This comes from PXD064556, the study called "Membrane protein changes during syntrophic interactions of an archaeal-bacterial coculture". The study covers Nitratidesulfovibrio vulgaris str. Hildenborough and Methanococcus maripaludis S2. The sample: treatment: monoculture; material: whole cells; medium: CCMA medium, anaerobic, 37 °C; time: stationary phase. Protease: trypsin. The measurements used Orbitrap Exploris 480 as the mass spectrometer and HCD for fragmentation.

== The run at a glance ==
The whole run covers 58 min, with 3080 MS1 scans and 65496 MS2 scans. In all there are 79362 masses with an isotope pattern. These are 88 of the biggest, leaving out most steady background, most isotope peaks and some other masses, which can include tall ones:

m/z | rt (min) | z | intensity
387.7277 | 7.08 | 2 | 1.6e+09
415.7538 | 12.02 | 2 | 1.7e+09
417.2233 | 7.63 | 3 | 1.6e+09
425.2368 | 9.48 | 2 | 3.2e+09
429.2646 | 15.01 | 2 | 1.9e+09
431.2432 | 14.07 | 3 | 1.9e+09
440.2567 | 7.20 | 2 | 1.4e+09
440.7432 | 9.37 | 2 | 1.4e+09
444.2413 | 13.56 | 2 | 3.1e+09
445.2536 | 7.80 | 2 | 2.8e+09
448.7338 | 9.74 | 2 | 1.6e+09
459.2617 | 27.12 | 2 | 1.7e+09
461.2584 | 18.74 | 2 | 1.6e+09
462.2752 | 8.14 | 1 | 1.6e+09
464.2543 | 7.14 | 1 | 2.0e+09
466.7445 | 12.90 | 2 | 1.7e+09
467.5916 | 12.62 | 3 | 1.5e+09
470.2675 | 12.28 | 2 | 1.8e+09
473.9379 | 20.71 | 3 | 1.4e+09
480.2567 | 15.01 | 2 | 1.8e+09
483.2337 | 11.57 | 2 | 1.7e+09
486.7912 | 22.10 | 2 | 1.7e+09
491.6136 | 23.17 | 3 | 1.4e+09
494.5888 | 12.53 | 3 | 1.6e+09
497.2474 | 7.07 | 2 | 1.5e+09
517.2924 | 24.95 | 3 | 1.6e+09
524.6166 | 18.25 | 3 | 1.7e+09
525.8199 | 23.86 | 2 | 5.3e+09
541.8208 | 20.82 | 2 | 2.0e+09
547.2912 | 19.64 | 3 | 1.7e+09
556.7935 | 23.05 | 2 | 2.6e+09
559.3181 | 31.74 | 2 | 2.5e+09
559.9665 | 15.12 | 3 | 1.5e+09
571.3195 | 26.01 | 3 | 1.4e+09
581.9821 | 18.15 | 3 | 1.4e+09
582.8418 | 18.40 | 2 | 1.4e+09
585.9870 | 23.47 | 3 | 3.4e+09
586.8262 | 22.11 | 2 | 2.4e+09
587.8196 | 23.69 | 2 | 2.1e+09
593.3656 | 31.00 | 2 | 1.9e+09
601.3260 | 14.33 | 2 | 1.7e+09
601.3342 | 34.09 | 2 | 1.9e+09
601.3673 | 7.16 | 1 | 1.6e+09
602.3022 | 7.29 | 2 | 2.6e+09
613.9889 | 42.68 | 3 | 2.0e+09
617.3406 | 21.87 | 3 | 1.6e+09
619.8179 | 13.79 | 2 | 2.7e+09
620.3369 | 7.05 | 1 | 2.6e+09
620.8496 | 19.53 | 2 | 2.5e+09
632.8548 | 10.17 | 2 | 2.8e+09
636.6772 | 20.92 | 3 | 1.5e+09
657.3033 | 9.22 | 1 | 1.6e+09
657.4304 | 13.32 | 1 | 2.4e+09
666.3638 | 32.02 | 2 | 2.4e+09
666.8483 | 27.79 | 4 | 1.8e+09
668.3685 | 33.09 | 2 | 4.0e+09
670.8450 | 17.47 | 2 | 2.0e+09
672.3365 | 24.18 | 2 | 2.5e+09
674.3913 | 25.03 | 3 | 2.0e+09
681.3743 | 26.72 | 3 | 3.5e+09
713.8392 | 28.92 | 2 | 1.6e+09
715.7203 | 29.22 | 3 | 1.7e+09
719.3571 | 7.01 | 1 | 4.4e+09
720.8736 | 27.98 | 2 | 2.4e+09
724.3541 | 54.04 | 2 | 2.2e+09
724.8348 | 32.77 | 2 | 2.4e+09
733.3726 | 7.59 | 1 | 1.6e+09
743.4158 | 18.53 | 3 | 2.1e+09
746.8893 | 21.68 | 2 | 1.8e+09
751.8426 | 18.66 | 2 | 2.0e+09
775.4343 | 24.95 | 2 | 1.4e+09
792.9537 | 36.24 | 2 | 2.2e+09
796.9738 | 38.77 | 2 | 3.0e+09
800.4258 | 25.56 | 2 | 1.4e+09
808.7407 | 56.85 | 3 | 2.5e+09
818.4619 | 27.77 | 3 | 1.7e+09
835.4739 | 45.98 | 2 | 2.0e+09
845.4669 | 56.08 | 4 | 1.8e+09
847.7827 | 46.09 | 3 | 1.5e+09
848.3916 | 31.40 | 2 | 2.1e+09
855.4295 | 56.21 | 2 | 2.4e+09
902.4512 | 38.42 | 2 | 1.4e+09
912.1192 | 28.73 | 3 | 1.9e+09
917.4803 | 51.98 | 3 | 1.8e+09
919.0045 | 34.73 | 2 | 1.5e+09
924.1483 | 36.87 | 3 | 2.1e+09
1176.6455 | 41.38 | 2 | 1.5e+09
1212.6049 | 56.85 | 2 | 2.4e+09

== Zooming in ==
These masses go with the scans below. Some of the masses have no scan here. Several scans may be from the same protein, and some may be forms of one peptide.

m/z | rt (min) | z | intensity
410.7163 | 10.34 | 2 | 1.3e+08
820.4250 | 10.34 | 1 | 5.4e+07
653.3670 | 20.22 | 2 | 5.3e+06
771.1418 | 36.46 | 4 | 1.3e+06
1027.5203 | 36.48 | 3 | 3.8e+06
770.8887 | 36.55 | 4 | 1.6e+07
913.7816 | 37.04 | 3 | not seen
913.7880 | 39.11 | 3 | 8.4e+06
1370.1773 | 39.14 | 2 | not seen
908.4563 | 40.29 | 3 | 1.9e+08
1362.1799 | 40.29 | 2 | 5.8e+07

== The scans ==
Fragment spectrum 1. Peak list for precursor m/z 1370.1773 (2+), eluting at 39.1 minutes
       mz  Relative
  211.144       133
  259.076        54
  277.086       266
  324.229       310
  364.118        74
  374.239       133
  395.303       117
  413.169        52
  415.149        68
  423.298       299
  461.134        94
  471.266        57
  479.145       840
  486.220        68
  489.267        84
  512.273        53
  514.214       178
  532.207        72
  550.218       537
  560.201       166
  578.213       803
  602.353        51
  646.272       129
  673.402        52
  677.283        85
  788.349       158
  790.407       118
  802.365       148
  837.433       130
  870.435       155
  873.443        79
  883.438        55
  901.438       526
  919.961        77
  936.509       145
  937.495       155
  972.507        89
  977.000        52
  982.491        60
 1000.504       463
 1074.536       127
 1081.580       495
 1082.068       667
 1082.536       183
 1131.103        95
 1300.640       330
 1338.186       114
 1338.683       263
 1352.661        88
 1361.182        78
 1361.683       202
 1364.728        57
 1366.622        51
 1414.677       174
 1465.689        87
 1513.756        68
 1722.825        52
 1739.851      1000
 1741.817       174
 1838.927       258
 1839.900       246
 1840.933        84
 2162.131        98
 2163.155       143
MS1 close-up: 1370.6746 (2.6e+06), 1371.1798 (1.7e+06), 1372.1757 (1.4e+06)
Explained peaks: 374.239 = y3 +VQK | 489.267 = y4 +D | 602.353 = y5 +L | 790.407 = y7 +GM | 937.495 = y8 +F | 1074.536 = y9 +H | 1300.640 = y11 +PE | 1414.677 = y12 +N | 1513.756 = y13 +V | 1739.851 = y15 +PE | 870.435 = y15++ | 1838.927 = y16 +V | 919.961 = y16++ | 2162.131 = y19 +PLI | 1081.580 = y19++ | 1131.103 = y20++ +V | 277.086 = b2 +M[Oxidation]E | 364.118 = b3 +S | 479.145 = b4 +D | 578.213 = b5 +V | 788.349 = b7 +PL | 901.438 = b8 +I | 1000.504 = b9 +V | 1722.825 = y15-NH3 | 259.076 = b2-H2O | 415.149 = b4-CH4SO | 461.134 = b4-H2O | 514.214 = b5-CH4SO | 560.201 = b5-H2O | 837.433 = b8-CH4SO | 883.438 = b8-H2O | 936.509 = b9-CH4SO | 982.491 = b9-H2O | 550.218 = a5 | 873.443 = a8 | 972.507 = a9 | 1361.182 = parent-H2O++ | 1361.683 = parent-NH3++ | 211.144 = internal PL | 324.229 = internal PLI | 423.298 = internal VPLI
Top candidate: M[Oxidation]ESDVPLIVPEVNPEHFGMLDVQK
Est. probability: 99%
From: Aspartate-semialdehyde dehydrogenase (asd, Q6LXG0)

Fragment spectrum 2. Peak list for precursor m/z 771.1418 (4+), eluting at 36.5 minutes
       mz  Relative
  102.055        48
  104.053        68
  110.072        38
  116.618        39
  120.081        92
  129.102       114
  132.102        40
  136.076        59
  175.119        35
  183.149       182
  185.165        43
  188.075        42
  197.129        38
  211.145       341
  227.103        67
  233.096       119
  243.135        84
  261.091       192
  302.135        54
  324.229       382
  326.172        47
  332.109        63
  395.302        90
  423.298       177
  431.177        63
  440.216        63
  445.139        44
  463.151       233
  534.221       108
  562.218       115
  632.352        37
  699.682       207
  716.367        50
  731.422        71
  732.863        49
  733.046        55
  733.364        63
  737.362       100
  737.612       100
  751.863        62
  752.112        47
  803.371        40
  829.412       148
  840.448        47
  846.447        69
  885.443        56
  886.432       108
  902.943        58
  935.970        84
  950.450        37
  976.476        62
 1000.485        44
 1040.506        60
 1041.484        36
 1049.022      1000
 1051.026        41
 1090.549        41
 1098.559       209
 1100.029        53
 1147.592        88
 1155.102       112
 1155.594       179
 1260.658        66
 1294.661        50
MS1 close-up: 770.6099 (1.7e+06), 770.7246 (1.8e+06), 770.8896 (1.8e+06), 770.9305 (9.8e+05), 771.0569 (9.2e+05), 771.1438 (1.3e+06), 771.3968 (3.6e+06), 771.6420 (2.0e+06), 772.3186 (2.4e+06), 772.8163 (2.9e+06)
Explained peaks: 175.119 = y1 +R | 632.352 = y5 | 731.422 = y6 +V | 846.447 = y7 +D | 1147.592 = y10 +GML | 1294.661 = y11 +F | 716.367 = y12++ +H | 829.412 = y14++ +PE | 886.432 = y15++ +N | 935.970 = y16++ +V | 1000.485 = y17++ +E | 1049.022 = y18++ +P | 699.682 = y18+++ | 1098.559 = y19++ +V | 1155.102 = y20++ +I | 840.448 = y22+++ +PL | 261.091 = b2 +ME | 463.151 = b4 +SD | 562.218 = b5 +V | 885.443 = b8 +PLI | 1040.506 = y18-NH3++ | 445.139 = b4-H2O | 233.096 = a2 | 534.221 = a5 | 183.149 = internal PL-CO | 197.129 = internal VP | 211.145 = internal PL | 227.103 = internal PE | 302.135 = internal SDV | 324.229 = internal PLI | 326.172 = internal VPE | 332.109 = internal ESD | 423.298 = internal VPLI | 431.177 = internal ESDV | 440.216 = internal PEVN | 102.055 = Imm-E | 104.053 = Imm-M | 110.072 = Imm-H | 120.081 = Imm-F | 1155.594 = y20++ 13C
Top candidate: MESDVPLIVPEVNPEHFGMLDVQKSNR selected as M+1
Est. probability: 99%
From: Aspartate-semialdehyde dehydrogenase (asd, Q6LXG0)

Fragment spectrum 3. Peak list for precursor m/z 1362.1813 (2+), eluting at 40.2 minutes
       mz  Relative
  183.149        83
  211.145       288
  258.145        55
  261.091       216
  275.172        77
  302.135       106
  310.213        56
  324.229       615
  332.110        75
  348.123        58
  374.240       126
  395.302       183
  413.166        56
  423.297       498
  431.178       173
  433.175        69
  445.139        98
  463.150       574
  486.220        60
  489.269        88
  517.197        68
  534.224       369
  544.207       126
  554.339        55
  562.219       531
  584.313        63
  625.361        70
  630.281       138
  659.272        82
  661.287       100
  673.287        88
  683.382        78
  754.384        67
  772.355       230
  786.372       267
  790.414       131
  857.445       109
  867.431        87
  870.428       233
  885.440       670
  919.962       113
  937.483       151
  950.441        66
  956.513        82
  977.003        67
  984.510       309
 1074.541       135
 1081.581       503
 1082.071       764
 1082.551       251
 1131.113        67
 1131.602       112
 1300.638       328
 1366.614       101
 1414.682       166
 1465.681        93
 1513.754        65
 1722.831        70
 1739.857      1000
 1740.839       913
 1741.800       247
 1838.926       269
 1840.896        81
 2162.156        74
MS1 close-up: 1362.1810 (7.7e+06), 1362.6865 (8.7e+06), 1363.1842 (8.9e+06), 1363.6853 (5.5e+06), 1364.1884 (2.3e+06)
Against scan 1, the neutral mass is about 15.99 Da lighter. The peaks in common include that scan's y11, y12, y13, y15, y15++, y16, y16++ and y20++. Moved by the same mass: scan 1's b2 to 261.091, b3 to 348.123, b4 to 463.150, b5 to 562.219, b7 to 772.355.
Explained peaks: 275.172 = y2 +QK | 374.240 = y3 +V | 489.269 = y4 +D | 790.414 = y7 +GML | 937.483 = y8 +F | 1074.541 = y9 +H | 1300.638 = y11 +PE | 1414.682 = y12 +N | 1513.754 = y13 +V | 1739.857 = y15 +PE | 870.428 = y15++ | 1838.926 = y16 +V | 919.962 = y16++ | 1131.113 = y20++ | 261.091 = b2 +ME | 348.123 = b3 +S | 463.150 = b4 +D | 562.219 = b5 +V | 659.272 = b6 +P | 772.355 = b7 +L | 885.440 = b8 +I | 984.510 = b9 +V | 258.145 = y2-NH3 | 1722.831 = y15-NH3 | 445.139 = b4-H2O | 544.207 = b5-H2O | 867.431 = b8-H2O | 534.224 = a5 | 857.445 = a8 | 956.513 = a9 | 183.149 = internal PL-CO | 211.145 = internal PL | 302.135 = internal SDV | 310.213 = internal VPL | 324.229 = internal PLI | 332.110 = internal ESD | 423.297 = internal VPLI | 431.178 = internal ESDV
Top candidate: MESDVPLIVPEVNPEHFGMLDVQK
Est. probability: 99%
From: Aspartate-semialdehyde dehydrogenase (asd, Q6LXG0)

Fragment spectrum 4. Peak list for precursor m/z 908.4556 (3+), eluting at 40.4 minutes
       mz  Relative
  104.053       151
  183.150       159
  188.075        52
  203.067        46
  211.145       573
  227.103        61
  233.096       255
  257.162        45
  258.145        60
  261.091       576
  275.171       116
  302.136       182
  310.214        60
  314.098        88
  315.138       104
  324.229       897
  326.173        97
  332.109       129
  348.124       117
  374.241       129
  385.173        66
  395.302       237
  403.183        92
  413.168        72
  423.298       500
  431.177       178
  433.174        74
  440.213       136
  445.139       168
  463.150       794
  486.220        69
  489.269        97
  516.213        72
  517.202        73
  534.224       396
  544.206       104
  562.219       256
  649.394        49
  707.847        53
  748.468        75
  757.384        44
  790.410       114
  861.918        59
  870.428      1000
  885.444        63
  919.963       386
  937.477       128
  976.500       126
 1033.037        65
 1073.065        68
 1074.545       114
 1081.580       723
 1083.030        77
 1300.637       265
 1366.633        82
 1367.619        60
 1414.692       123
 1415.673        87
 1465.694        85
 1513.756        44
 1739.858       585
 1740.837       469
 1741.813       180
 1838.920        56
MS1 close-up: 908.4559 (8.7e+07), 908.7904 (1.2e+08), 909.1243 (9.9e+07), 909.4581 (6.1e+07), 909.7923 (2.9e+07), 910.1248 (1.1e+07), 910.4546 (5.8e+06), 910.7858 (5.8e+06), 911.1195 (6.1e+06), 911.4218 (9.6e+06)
Same neutral mass as scan 3, in a different charge state and at about the same time. Recurring here: that scan's y9, y11, y12, y13, y15, y15++, y16 and y16++.
Explained peaks: 275.171 = y2 +QK | 374.241 = y3 +V | 489.269 = y4 +D | 790.410 = y7 +GML | 937.477 = y8 +F | 1074.545 = y9 +H | 1300.637 = y11 +PE | 1414.692 = y12 +N | 707.847 = y12++ | 1513.756 = y13 +V | 757.384 = y13++ | 1739.858 = y15 +PE | 870.428 = y15++ | 1838.920 = y16 +V | 919.963 = y16++ | 976.500 = y17++ +I | 1033.037 = y18++ +L | 261.091 = b2 +ME | 348.124 = b3 +S | 463.150 = b4 +D | 562.219 = b5 +V | 885.444 = b8 +PLI | 1081.580 = b10 +VP | 257.162 = y2-H2O | 258.145 = y2-NH3 | 861.918 = y15-NH3++ | 1073.065 = y19-NH3++ | 445.139 = b4-H2O | 544.206 = b5-H2O | 233.096 = a2 | 534.224 = a5 | 183.150 = internal PL-CO | 203.067 = internal SD | 211.145 = internal PL | 227.103 = internal PE | 302.136 = internal SDV | 310.214 = internal VPL | 314.098 = internal ESD-H2O | 324.229 = internal PLI | 326.173 = internal VPE | 332.109 = internal ESD | 423.298 = internal VPLI | 431.177 = internal ESDV | 440.213 = internal PEVN | 649.394 = internal PLIVPE | 104.053 = Imm-M
Top candidate: MESDVPLIVPEVNPEHFGMLDVQK
Est. probability: 99%
From: Aspartate-semialdehyde dehydrogenase (asd, Q6LXG0)

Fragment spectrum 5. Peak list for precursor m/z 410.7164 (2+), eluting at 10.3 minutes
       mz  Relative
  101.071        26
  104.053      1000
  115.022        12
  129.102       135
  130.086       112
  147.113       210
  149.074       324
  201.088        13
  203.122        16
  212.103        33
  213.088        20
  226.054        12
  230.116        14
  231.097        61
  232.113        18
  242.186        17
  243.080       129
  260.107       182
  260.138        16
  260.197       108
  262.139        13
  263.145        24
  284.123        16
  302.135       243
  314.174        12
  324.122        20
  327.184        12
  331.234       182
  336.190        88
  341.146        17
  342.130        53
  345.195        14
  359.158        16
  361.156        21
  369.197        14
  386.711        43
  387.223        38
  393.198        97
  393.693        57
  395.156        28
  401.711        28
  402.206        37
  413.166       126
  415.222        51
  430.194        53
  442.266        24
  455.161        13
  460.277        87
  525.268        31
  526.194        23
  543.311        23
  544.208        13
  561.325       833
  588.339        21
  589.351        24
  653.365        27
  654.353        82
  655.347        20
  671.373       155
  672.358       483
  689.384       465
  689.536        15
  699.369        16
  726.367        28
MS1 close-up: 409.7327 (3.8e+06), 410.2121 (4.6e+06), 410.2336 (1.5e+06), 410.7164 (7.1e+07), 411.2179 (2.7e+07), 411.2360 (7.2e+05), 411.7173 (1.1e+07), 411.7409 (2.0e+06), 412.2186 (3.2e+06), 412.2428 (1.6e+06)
Explained peaks: 147.113 = y1 +K | 260.197 = y2 +L | 331.234 = y3 +A | 460.277 = y4 +E | 561.325 = y5 +T | 689.384 = y6 +Q | 345.195 = y6++ | 260.107 = b2 +MQ | 361.156 = b3 +T | 129.102 = y1-H2O | 130.086 = y1-NH3 | 242.186 = y2-H2O | 442.266 = y4-H2O | 543.311 = y5-H2O | 671.373 = y6-H2O | 672.358 = y6-NH3 | 336.190 = y6-H2O++ | 243.080 = b2-NH3 | 544.208 = b5-NH3 | 232.113 = a2 | 401.711 = parent-H2O++ | 402.206 = parent-NH3++ | 201.088 = internal EA | 212.103 = internal QT-H2O | 213.088 = internal TE-H2O | 230.116 = internal QT | 231.097 = internal TE | 284.123 = internal TEA-H2O | 302.135 = internal TEA | 314.174 = internal EAL | 341.146 = internal QTE-H2O | 359.158 = internal QTE | 415.222 = internal TEAL | 430.194 = internal QTEA | 101.071 = Imm-Q | 104.053 = Imm-M
Top candidate: MQTEALK
Est. probability: 99%
From: Aspartate-semialdehyde dehydrogenase (asd, Q6LXG0)

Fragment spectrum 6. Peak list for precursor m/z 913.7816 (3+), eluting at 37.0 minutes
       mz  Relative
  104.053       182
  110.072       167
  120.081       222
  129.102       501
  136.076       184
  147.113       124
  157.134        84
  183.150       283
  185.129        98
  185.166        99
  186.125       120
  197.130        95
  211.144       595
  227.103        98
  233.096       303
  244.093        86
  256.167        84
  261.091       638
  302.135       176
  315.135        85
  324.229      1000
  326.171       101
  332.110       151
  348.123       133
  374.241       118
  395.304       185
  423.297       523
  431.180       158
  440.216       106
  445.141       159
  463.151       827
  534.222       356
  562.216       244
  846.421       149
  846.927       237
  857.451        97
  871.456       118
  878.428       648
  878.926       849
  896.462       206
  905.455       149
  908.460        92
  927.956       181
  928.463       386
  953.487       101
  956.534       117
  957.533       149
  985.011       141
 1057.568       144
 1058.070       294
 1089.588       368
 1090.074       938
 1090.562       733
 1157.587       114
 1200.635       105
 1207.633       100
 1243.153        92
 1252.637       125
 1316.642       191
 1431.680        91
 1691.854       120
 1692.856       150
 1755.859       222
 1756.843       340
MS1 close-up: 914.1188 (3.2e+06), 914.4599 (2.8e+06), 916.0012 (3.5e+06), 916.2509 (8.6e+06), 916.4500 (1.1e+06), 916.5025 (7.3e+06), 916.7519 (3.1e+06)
Compared with scan 3, this peptide measures about 15.97 Da heavier. Recurring here: scan 3's b2, b3, b4, b5 and y3. Moved by the same mass, divided by the ion's charge: scan 3's y11 to 1316.642, y15 to 1755.859, y15++ to 878.428, y16++ to 927.956.
Explained peaks: 147.113 = y1 +K | 374.241 = y3 +VQ | 953.487 = y8 | 1316.642 = y11 +PEH | 1755.859 = y15 | 878.428 = y15++ | 927.956 = y16++ +V | 1089.588 = y19++ +PLI | 261.091 = b2 +ME | 348.123 = b3 +S | 463.151 = b4 +D | 562.216 = b5 +V | 129.102 = y1-H2O | 1252.637 = y11-CH4SO | 1691.854 = y15-CH4SO | 846.421 = y15-CH4SO++ | 1057.568 = y19-CH4SO++ | 445.141 = b4-H2O | 233.096 = a2 | 534.222 = a5 | 302.135 = internal SDV | 324.229 = internal PLI | 326.171 = internal VPE | 332.110 = internal ESD | 423.297 = internal VPLI | 431.180 = internal ESDV | 440.216 = internal PEVN | 104.053 = Imm-M | 110.072 = Imm-H | 120.081 = Imm-F | 846.927 = y15-CH4SO++ 13C | 878.926 = y15++ 13C | 928.463 = y16++ 13C | 1058.070 = y19-CH4SO++ 13C | 1692.856 = y15-CH4SO 13C
Top candidate: MESDVPLIVPEVNPEHFGM[Oxidation]LDVQK
Est. probability: 90%
From: Aspartate-semialdehyde dehydrogenase (asd, Q6LXG0)

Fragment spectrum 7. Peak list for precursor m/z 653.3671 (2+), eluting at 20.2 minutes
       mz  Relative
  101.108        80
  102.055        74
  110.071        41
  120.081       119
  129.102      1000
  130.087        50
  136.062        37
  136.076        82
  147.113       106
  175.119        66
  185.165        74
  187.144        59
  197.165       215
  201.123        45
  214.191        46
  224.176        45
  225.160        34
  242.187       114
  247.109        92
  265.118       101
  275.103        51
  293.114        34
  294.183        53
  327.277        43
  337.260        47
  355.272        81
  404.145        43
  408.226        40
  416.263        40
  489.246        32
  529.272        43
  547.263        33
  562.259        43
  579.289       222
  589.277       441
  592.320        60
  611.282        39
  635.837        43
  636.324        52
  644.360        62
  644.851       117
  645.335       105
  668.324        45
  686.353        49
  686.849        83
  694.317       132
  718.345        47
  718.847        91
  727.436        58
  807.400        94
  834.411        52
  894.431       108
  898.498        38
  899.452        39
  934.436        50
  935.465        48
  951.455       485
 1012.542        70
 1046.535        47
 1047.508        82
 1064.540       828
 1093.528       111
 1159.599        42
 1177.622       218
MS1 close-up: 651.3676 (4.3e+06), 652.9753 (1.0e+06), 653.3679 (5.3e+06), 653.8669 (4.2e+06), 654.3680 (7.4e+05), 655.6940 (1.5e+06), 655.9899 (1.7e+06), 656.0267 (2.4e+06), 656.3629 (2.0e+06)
Explained peaks: 147.113 = y1 +K | 294.183 = y2 +F | 408.226 = y3 +N | 579.289 = y5 +GN | 694.317 = y6 +D | 807.400 = y7 +I | 894.431 = y8 +S | 951.455 = y9 +G | 1064.540 = y10 +L | 1177.622 = y11 +I | 242.187 = b2 +KI | 355.272 = b3 +L | 727.436 = b7 | 898.498 = b9 +GN | 1012.542 = b10 +N | 129.102 = y1-H2O | 130.087 = y1-NH3 | 562.259 = y5-NH3 | 934.436 = y9-NH3 | 1046.535 = y10-H2O | 1047.508 = y10-NH3 | 224.176 = b2-H2O | 225.160 = b2-NH3 | 337.260 = b3-H2O | 101.108 = a1 | 214.191 = a2 | 327.277 = a3 | 644.360 = parent-H2O++ | 644.851 = parent-NH3++ | 201.123 = internal SI | 120.081 = Imm-F
Top candidate: KILGSIDGNNFK
Est. probability: 99%
From: Aspartate-semialdehyde dehydrogenase (asd, Q6LXG0)

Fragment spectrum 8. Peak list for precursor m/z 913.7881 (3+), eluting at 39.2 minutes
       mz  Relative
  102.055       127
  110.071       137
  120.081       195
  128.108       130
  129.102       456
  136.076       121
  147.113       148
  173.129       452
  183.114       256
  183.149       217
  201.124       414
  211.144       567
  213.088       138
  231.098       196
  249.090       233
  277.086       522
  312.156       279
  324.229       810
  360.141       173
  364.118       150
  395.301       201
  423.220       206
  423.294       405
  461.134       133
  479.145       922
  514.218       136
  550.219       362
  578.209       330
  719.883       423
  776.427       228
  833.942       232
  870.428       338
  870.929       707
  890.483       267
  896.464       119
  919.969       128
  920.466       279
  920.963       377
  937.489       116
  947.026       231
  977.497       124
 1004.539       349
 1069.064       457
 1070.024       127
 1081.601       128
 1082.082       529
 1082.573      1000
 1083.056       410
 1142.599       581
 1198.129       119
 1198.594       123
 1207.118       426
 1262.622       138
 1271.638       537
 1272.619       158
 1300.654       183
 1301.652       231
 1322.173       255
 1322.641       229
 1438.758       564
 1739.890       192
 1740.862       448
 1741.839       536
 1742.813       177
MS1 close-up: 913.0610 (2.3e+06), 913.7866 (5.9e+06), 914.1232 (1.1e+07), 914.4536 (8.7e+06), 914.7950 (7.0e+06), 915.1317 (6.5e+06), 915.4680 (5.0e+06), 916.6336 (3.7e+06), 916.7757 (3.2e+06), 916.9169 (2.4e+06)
Same neutral mass as scan 1, in a different charge state and at about the same time. Shared peaks include scan 1's b2, b3, b4, b5, y8, y11, y15++ and y16++.
Explained peaks: 147.113 = y1 +K | 937.489 = y8 | 1300.654 = y11 +PEH | 870.428 = y15++ | 919.969 = y16++ +V | 277.086 = b2 +M[Oxidation]E | 364.118 = b3 +S | 479.145 = b4 +D | 578.209 = b5 +V | 129.102 = y1-H2O | 920.466 = y8-NH3 | 213.088 = b2-CH4SO | 461.134 = b4-H2O | 514.218 = b5-CH4SO | 249.090 = a2 | 550.219 = a5 | 102.055 = Imm-E | 110.071 = Imm-H | 120.081 = Imm-F | 1301.652 = y11 13C
Top candidate: M[Oxidation]ESDVPLIVPEVNPEHFGMLDVQK
Est. probability: 90%
From: Aspartate-semialdehyde dehydrogenase (asd, Q6LXG0)

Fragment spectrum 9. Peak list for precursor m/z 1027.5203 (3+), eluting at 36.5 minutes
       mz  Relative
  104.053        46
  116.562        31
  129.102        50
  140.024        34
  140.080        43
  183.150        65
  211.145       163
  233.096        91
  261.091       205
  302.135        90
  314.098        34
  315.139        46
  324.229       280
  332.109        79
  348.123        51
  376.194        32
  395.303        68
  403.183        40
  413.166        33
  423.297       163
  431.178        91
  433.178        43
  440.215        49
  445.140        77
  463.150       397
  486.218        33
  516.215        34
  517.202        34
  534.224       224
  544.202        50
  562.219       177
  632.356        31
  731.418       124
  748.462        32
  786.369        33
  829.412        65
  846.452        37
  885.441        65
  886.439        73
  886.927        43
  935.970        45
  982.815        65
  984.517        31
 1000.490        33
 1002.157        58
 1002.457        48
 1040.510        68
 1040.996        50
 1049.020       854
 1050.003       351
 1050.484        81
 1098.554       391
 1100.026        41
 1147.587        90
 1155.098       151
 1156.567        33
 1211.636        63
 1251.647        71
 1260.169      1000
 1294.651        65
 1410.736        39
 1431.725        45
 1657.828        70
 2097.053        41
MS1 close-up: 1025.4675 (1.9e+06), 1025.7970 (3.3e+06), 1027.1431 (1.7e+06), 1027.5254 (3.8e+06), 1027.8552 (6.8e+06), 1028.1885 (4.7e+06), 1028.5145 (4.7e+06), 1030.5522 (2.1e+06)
Relative to scan 3, this peptide measures about 357.19 Da heavier. The peaks in common include scan 3's b2, b3, b4, b5, b8 and b9. Shifted by that mass: that scan's y2 to 632.356 (y5 here), y3 to 731.418 (y6 here), y4 to 846.452 (y7 here), y7 to 1147.587 (y10 here), y8 to 1294.651 (y11 here).
Explained peaks: 376.194 = y3 +SNR | 632.356 = y5 +QK | 731.418 = y6 +V | 846.452 = y7 +D | 1147.587 = y10 +GML | 1294.651 = y11 +F | 1431.725 = y12 +H | 1657.828 = y14 +PE | 829.412 = y14++ | 886.439 = y15++ +N | 935.970 = y16++ +V | 1000.490 = y17++ +E | 2097.053 = y18 +P | 1049.020 = y18++ | 1098.554 = y19++ +V | 1155.098 = y20++ +I | 1211.636 = y21++ +L | 1260.169 = y22++ +P | 1410.736 = y25++ +SDV | 261.091 = b2 +ME | 348.123 = b3 +S | 463.150 = b4 +D | 562.219 = b5 +V | 885.441 = b8 +PLI | 984.517 = b9 +V | 1040.510 = y18-NH3++ | 1251.647 = y22-NH3++ | 445.140 = b4-H2O | 544.202 = b5-H2O | 233.096 = a2 | 534.224 = a5 | 183.150 = internal PL-CO | 211.145 = internal PL | 302.135 = internal SDV | 314.098 = internal ESD-H2O | 324.229 = internal PLI | 332.109 = internal ESD | 423.297 = internal VPLI | 431.178 = internal ESDV | 440.215 = internal PEVN | 104.053 = Imm-M
Top candidate: MESDVPLIVPEVNPEHFGMLDVQKSNR
Est. probability: 99%
From: Aspartate-semialdehyde dehydrogenase (asd, Q6LXG0)

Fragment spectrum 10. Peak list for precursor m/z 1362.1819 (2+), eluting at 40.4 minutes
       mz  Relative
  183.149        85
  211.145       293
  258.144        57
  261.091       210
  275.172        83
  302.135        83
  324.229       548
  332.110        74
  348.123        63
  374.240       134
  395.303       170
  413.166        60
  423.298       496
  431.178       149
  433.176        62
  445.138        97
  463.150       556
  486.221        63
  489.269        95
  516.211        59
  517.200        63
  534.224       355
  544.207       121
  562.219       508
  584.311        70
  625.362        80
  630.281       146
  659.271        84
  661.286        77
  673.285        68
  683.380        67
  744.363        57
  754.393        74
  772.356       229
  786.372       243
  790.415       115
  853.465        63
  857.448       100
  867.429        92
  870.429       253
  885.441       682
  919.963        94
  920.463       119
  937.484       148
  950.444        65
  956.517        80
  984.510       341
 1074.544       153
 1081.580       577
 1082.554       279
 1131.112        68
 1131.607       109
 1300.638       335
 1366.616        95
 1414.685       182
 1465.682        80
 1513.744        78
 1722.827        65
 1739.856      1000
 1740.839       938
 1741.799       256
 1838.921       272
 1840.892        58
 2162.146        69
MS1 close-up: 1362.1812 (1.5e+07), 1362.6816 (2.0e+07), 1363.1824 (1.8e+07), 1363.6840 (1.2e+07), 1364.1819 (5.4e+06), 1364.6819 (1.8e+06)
Same precursor as scan 3 and at about the same time. The peaks in common include that scan's y11, y12, y13, y15, y15++, y16, y16++ and y20++.
Explained peaks: 275.172 = y2 +QK | 374.240 = y3 +V | 489.269 = y4 +D | 790.415 = y7 +GML | 937.484 = y8 +F | 1074.544 = y9 +H | 1300.638 = y11 +PE | 1414.685 = y12 +N | 1513.744 = y13 +V | 1739.856 = y15 +PE | 870.429 = y15++ | 1838.921 = y16 +V | 919.963 = y16++ | 2162.146 = y19 +PLI | 1131.112 = y20++ +V | 261.091 = b2 +ME | 348.123 = b3 +S | 463.150 = b4 +D | 562.219 = b5 +V | 659.271 = b6 +P | 772.356 = b7 +L | 885.441 = b8 +I | 984.510 = b9 +V | 258.144 = y2-NH3 | 920.463 = y8-NH3 | 1722.827 = y15-NH3 | 445.138 = b4-H2O | 544.207 = b5-H2O | 867.429 = b8-H2O | 534.224 = a5 | 744.363 = a7 | 857.448 = a8 | 956.517 = a9 | 183.149 = internal PL-CO | 211.145 = internal PL | 302.135 = internal SDV | 324.229 = internal PLI | 332.110 = internal ESD | 423.298 = internal VPLI | 431.178 = internal ESDV | 1131.607 = y20++ 13C
Top candidate: MESDVPLIVPEVNPEHFGMLDVQK
Est. probability: 99%
From: Aspartate-semialdehyde dehydrogenase (asd, Q6LXG0)

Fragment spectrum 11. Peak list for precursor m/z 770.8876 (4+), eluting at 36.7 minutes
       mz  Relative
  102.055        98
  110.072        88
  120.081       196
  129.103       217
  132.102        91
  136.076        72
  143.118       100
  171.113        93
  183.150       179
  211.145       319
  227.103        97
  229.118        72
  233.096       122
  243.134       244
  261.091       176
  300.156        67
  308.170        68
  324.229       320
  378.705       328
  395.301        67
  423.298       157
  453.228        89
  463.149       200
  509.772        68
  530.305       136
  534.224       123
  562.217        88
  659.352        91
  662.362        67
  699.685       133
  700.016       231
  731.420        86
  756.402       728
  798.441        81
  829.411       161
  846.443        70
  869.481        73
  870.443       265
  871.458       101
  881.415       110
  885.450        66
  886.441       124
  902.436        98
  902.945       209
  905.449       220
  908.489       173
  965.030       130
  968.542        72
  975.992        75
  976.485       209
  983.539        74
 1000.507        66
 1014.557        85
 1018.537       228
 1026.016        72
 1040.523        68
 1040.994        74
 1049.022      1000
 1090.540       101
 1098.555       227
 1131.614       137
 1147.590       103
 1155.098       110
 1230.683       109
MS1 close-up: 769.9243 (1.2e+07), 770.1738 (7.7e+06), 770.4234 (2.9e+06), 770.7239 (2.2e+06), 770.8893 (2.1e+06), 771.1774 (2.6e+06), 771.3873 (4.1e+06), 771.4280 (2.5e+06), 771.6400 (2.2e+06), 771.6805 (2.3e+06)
The same neutral mass as scan 9, in a different charge state and at about the same time. The peaks in common include that scan's y6, y7, y10, y14++, y15++, y18++, y19++ and y20++.
Explained peaks: 731.420 = y6 | 846.443 = y7 +D | 1147.590 = y10 +GML | 829.411 = y14++ | 886.441 = y15++ +N | 1049.022 = y18++ +PEV | 699.685 = y18+++ | 1098.555 = y19++ +V | 1155.098 = y20++ +I | 261.091 = b2 +ME | 463.149 = b4 +SD | 562.217 = b5 +V | 885.450 = b8 +PLI | 902.436 = b24+++ | 308.170 = y5-NH3++ | 233.096 = a2 | 534.224 = a5 | 324.229 = internal PLI | 423.298 = internal VPLI | 102.055 = Imm-E | 110.072 = Imm-H | 120.081 = Imm-F | 700.016 = y18+++ 13C
Top candidate: MESDVPLIVPEVNPEHFGMLDVQKSNR
Est. probability: 90%
From: Aspartate-semialdehyde dehydrogenase (asd, Q6LXG0)

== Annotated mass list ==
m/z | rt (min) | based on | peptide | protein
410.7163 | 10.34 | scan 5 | MQTEALK | asd
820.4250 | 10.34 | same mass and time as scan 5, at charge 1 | MQTEALK | asd
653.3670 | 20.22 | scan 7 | KILGSIDGNNFK | asd
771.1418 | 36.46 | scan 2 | MESDVPLIVPEVNPEHFGMLDVQKSNR selected as M+1 | asd
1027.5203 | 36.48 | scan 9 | MESDVPLIVPEVNPEHFGMLDVQKSNR | asd
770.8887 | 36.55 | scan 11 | MESDVPLIVPEVNPEHFGMLDVQKSNR | asd
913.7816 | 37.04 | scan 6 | MESDVPLIVPEVNPEHFGM[Oxidation]LDVQK | asd
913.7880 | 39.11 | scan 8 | M[Oxidation]ESDVPLIVPEVNPEHFGMLDVQK | asd
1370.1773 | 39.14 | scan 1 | M[Oxidation]ESDVPLIVPEVNPEHFGMLDVQK | asd
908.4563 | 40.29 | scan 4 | MESDVPLIVPEVNPEHFGMLDVQK | asd
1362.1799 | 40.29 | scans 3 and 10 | MESDVPLIVPEVNPEHFGMLDVQK | asd

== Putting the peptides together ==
- Scans 1, 2, 3, 4, 5, 6, 7, 8, 9, 10 and 11: 4 peptides of Aspartate-semialdehyde dehydrogenase (asd, Q6LXG0). These scans cover residues 113-139 and 208-225 of its 348 residues.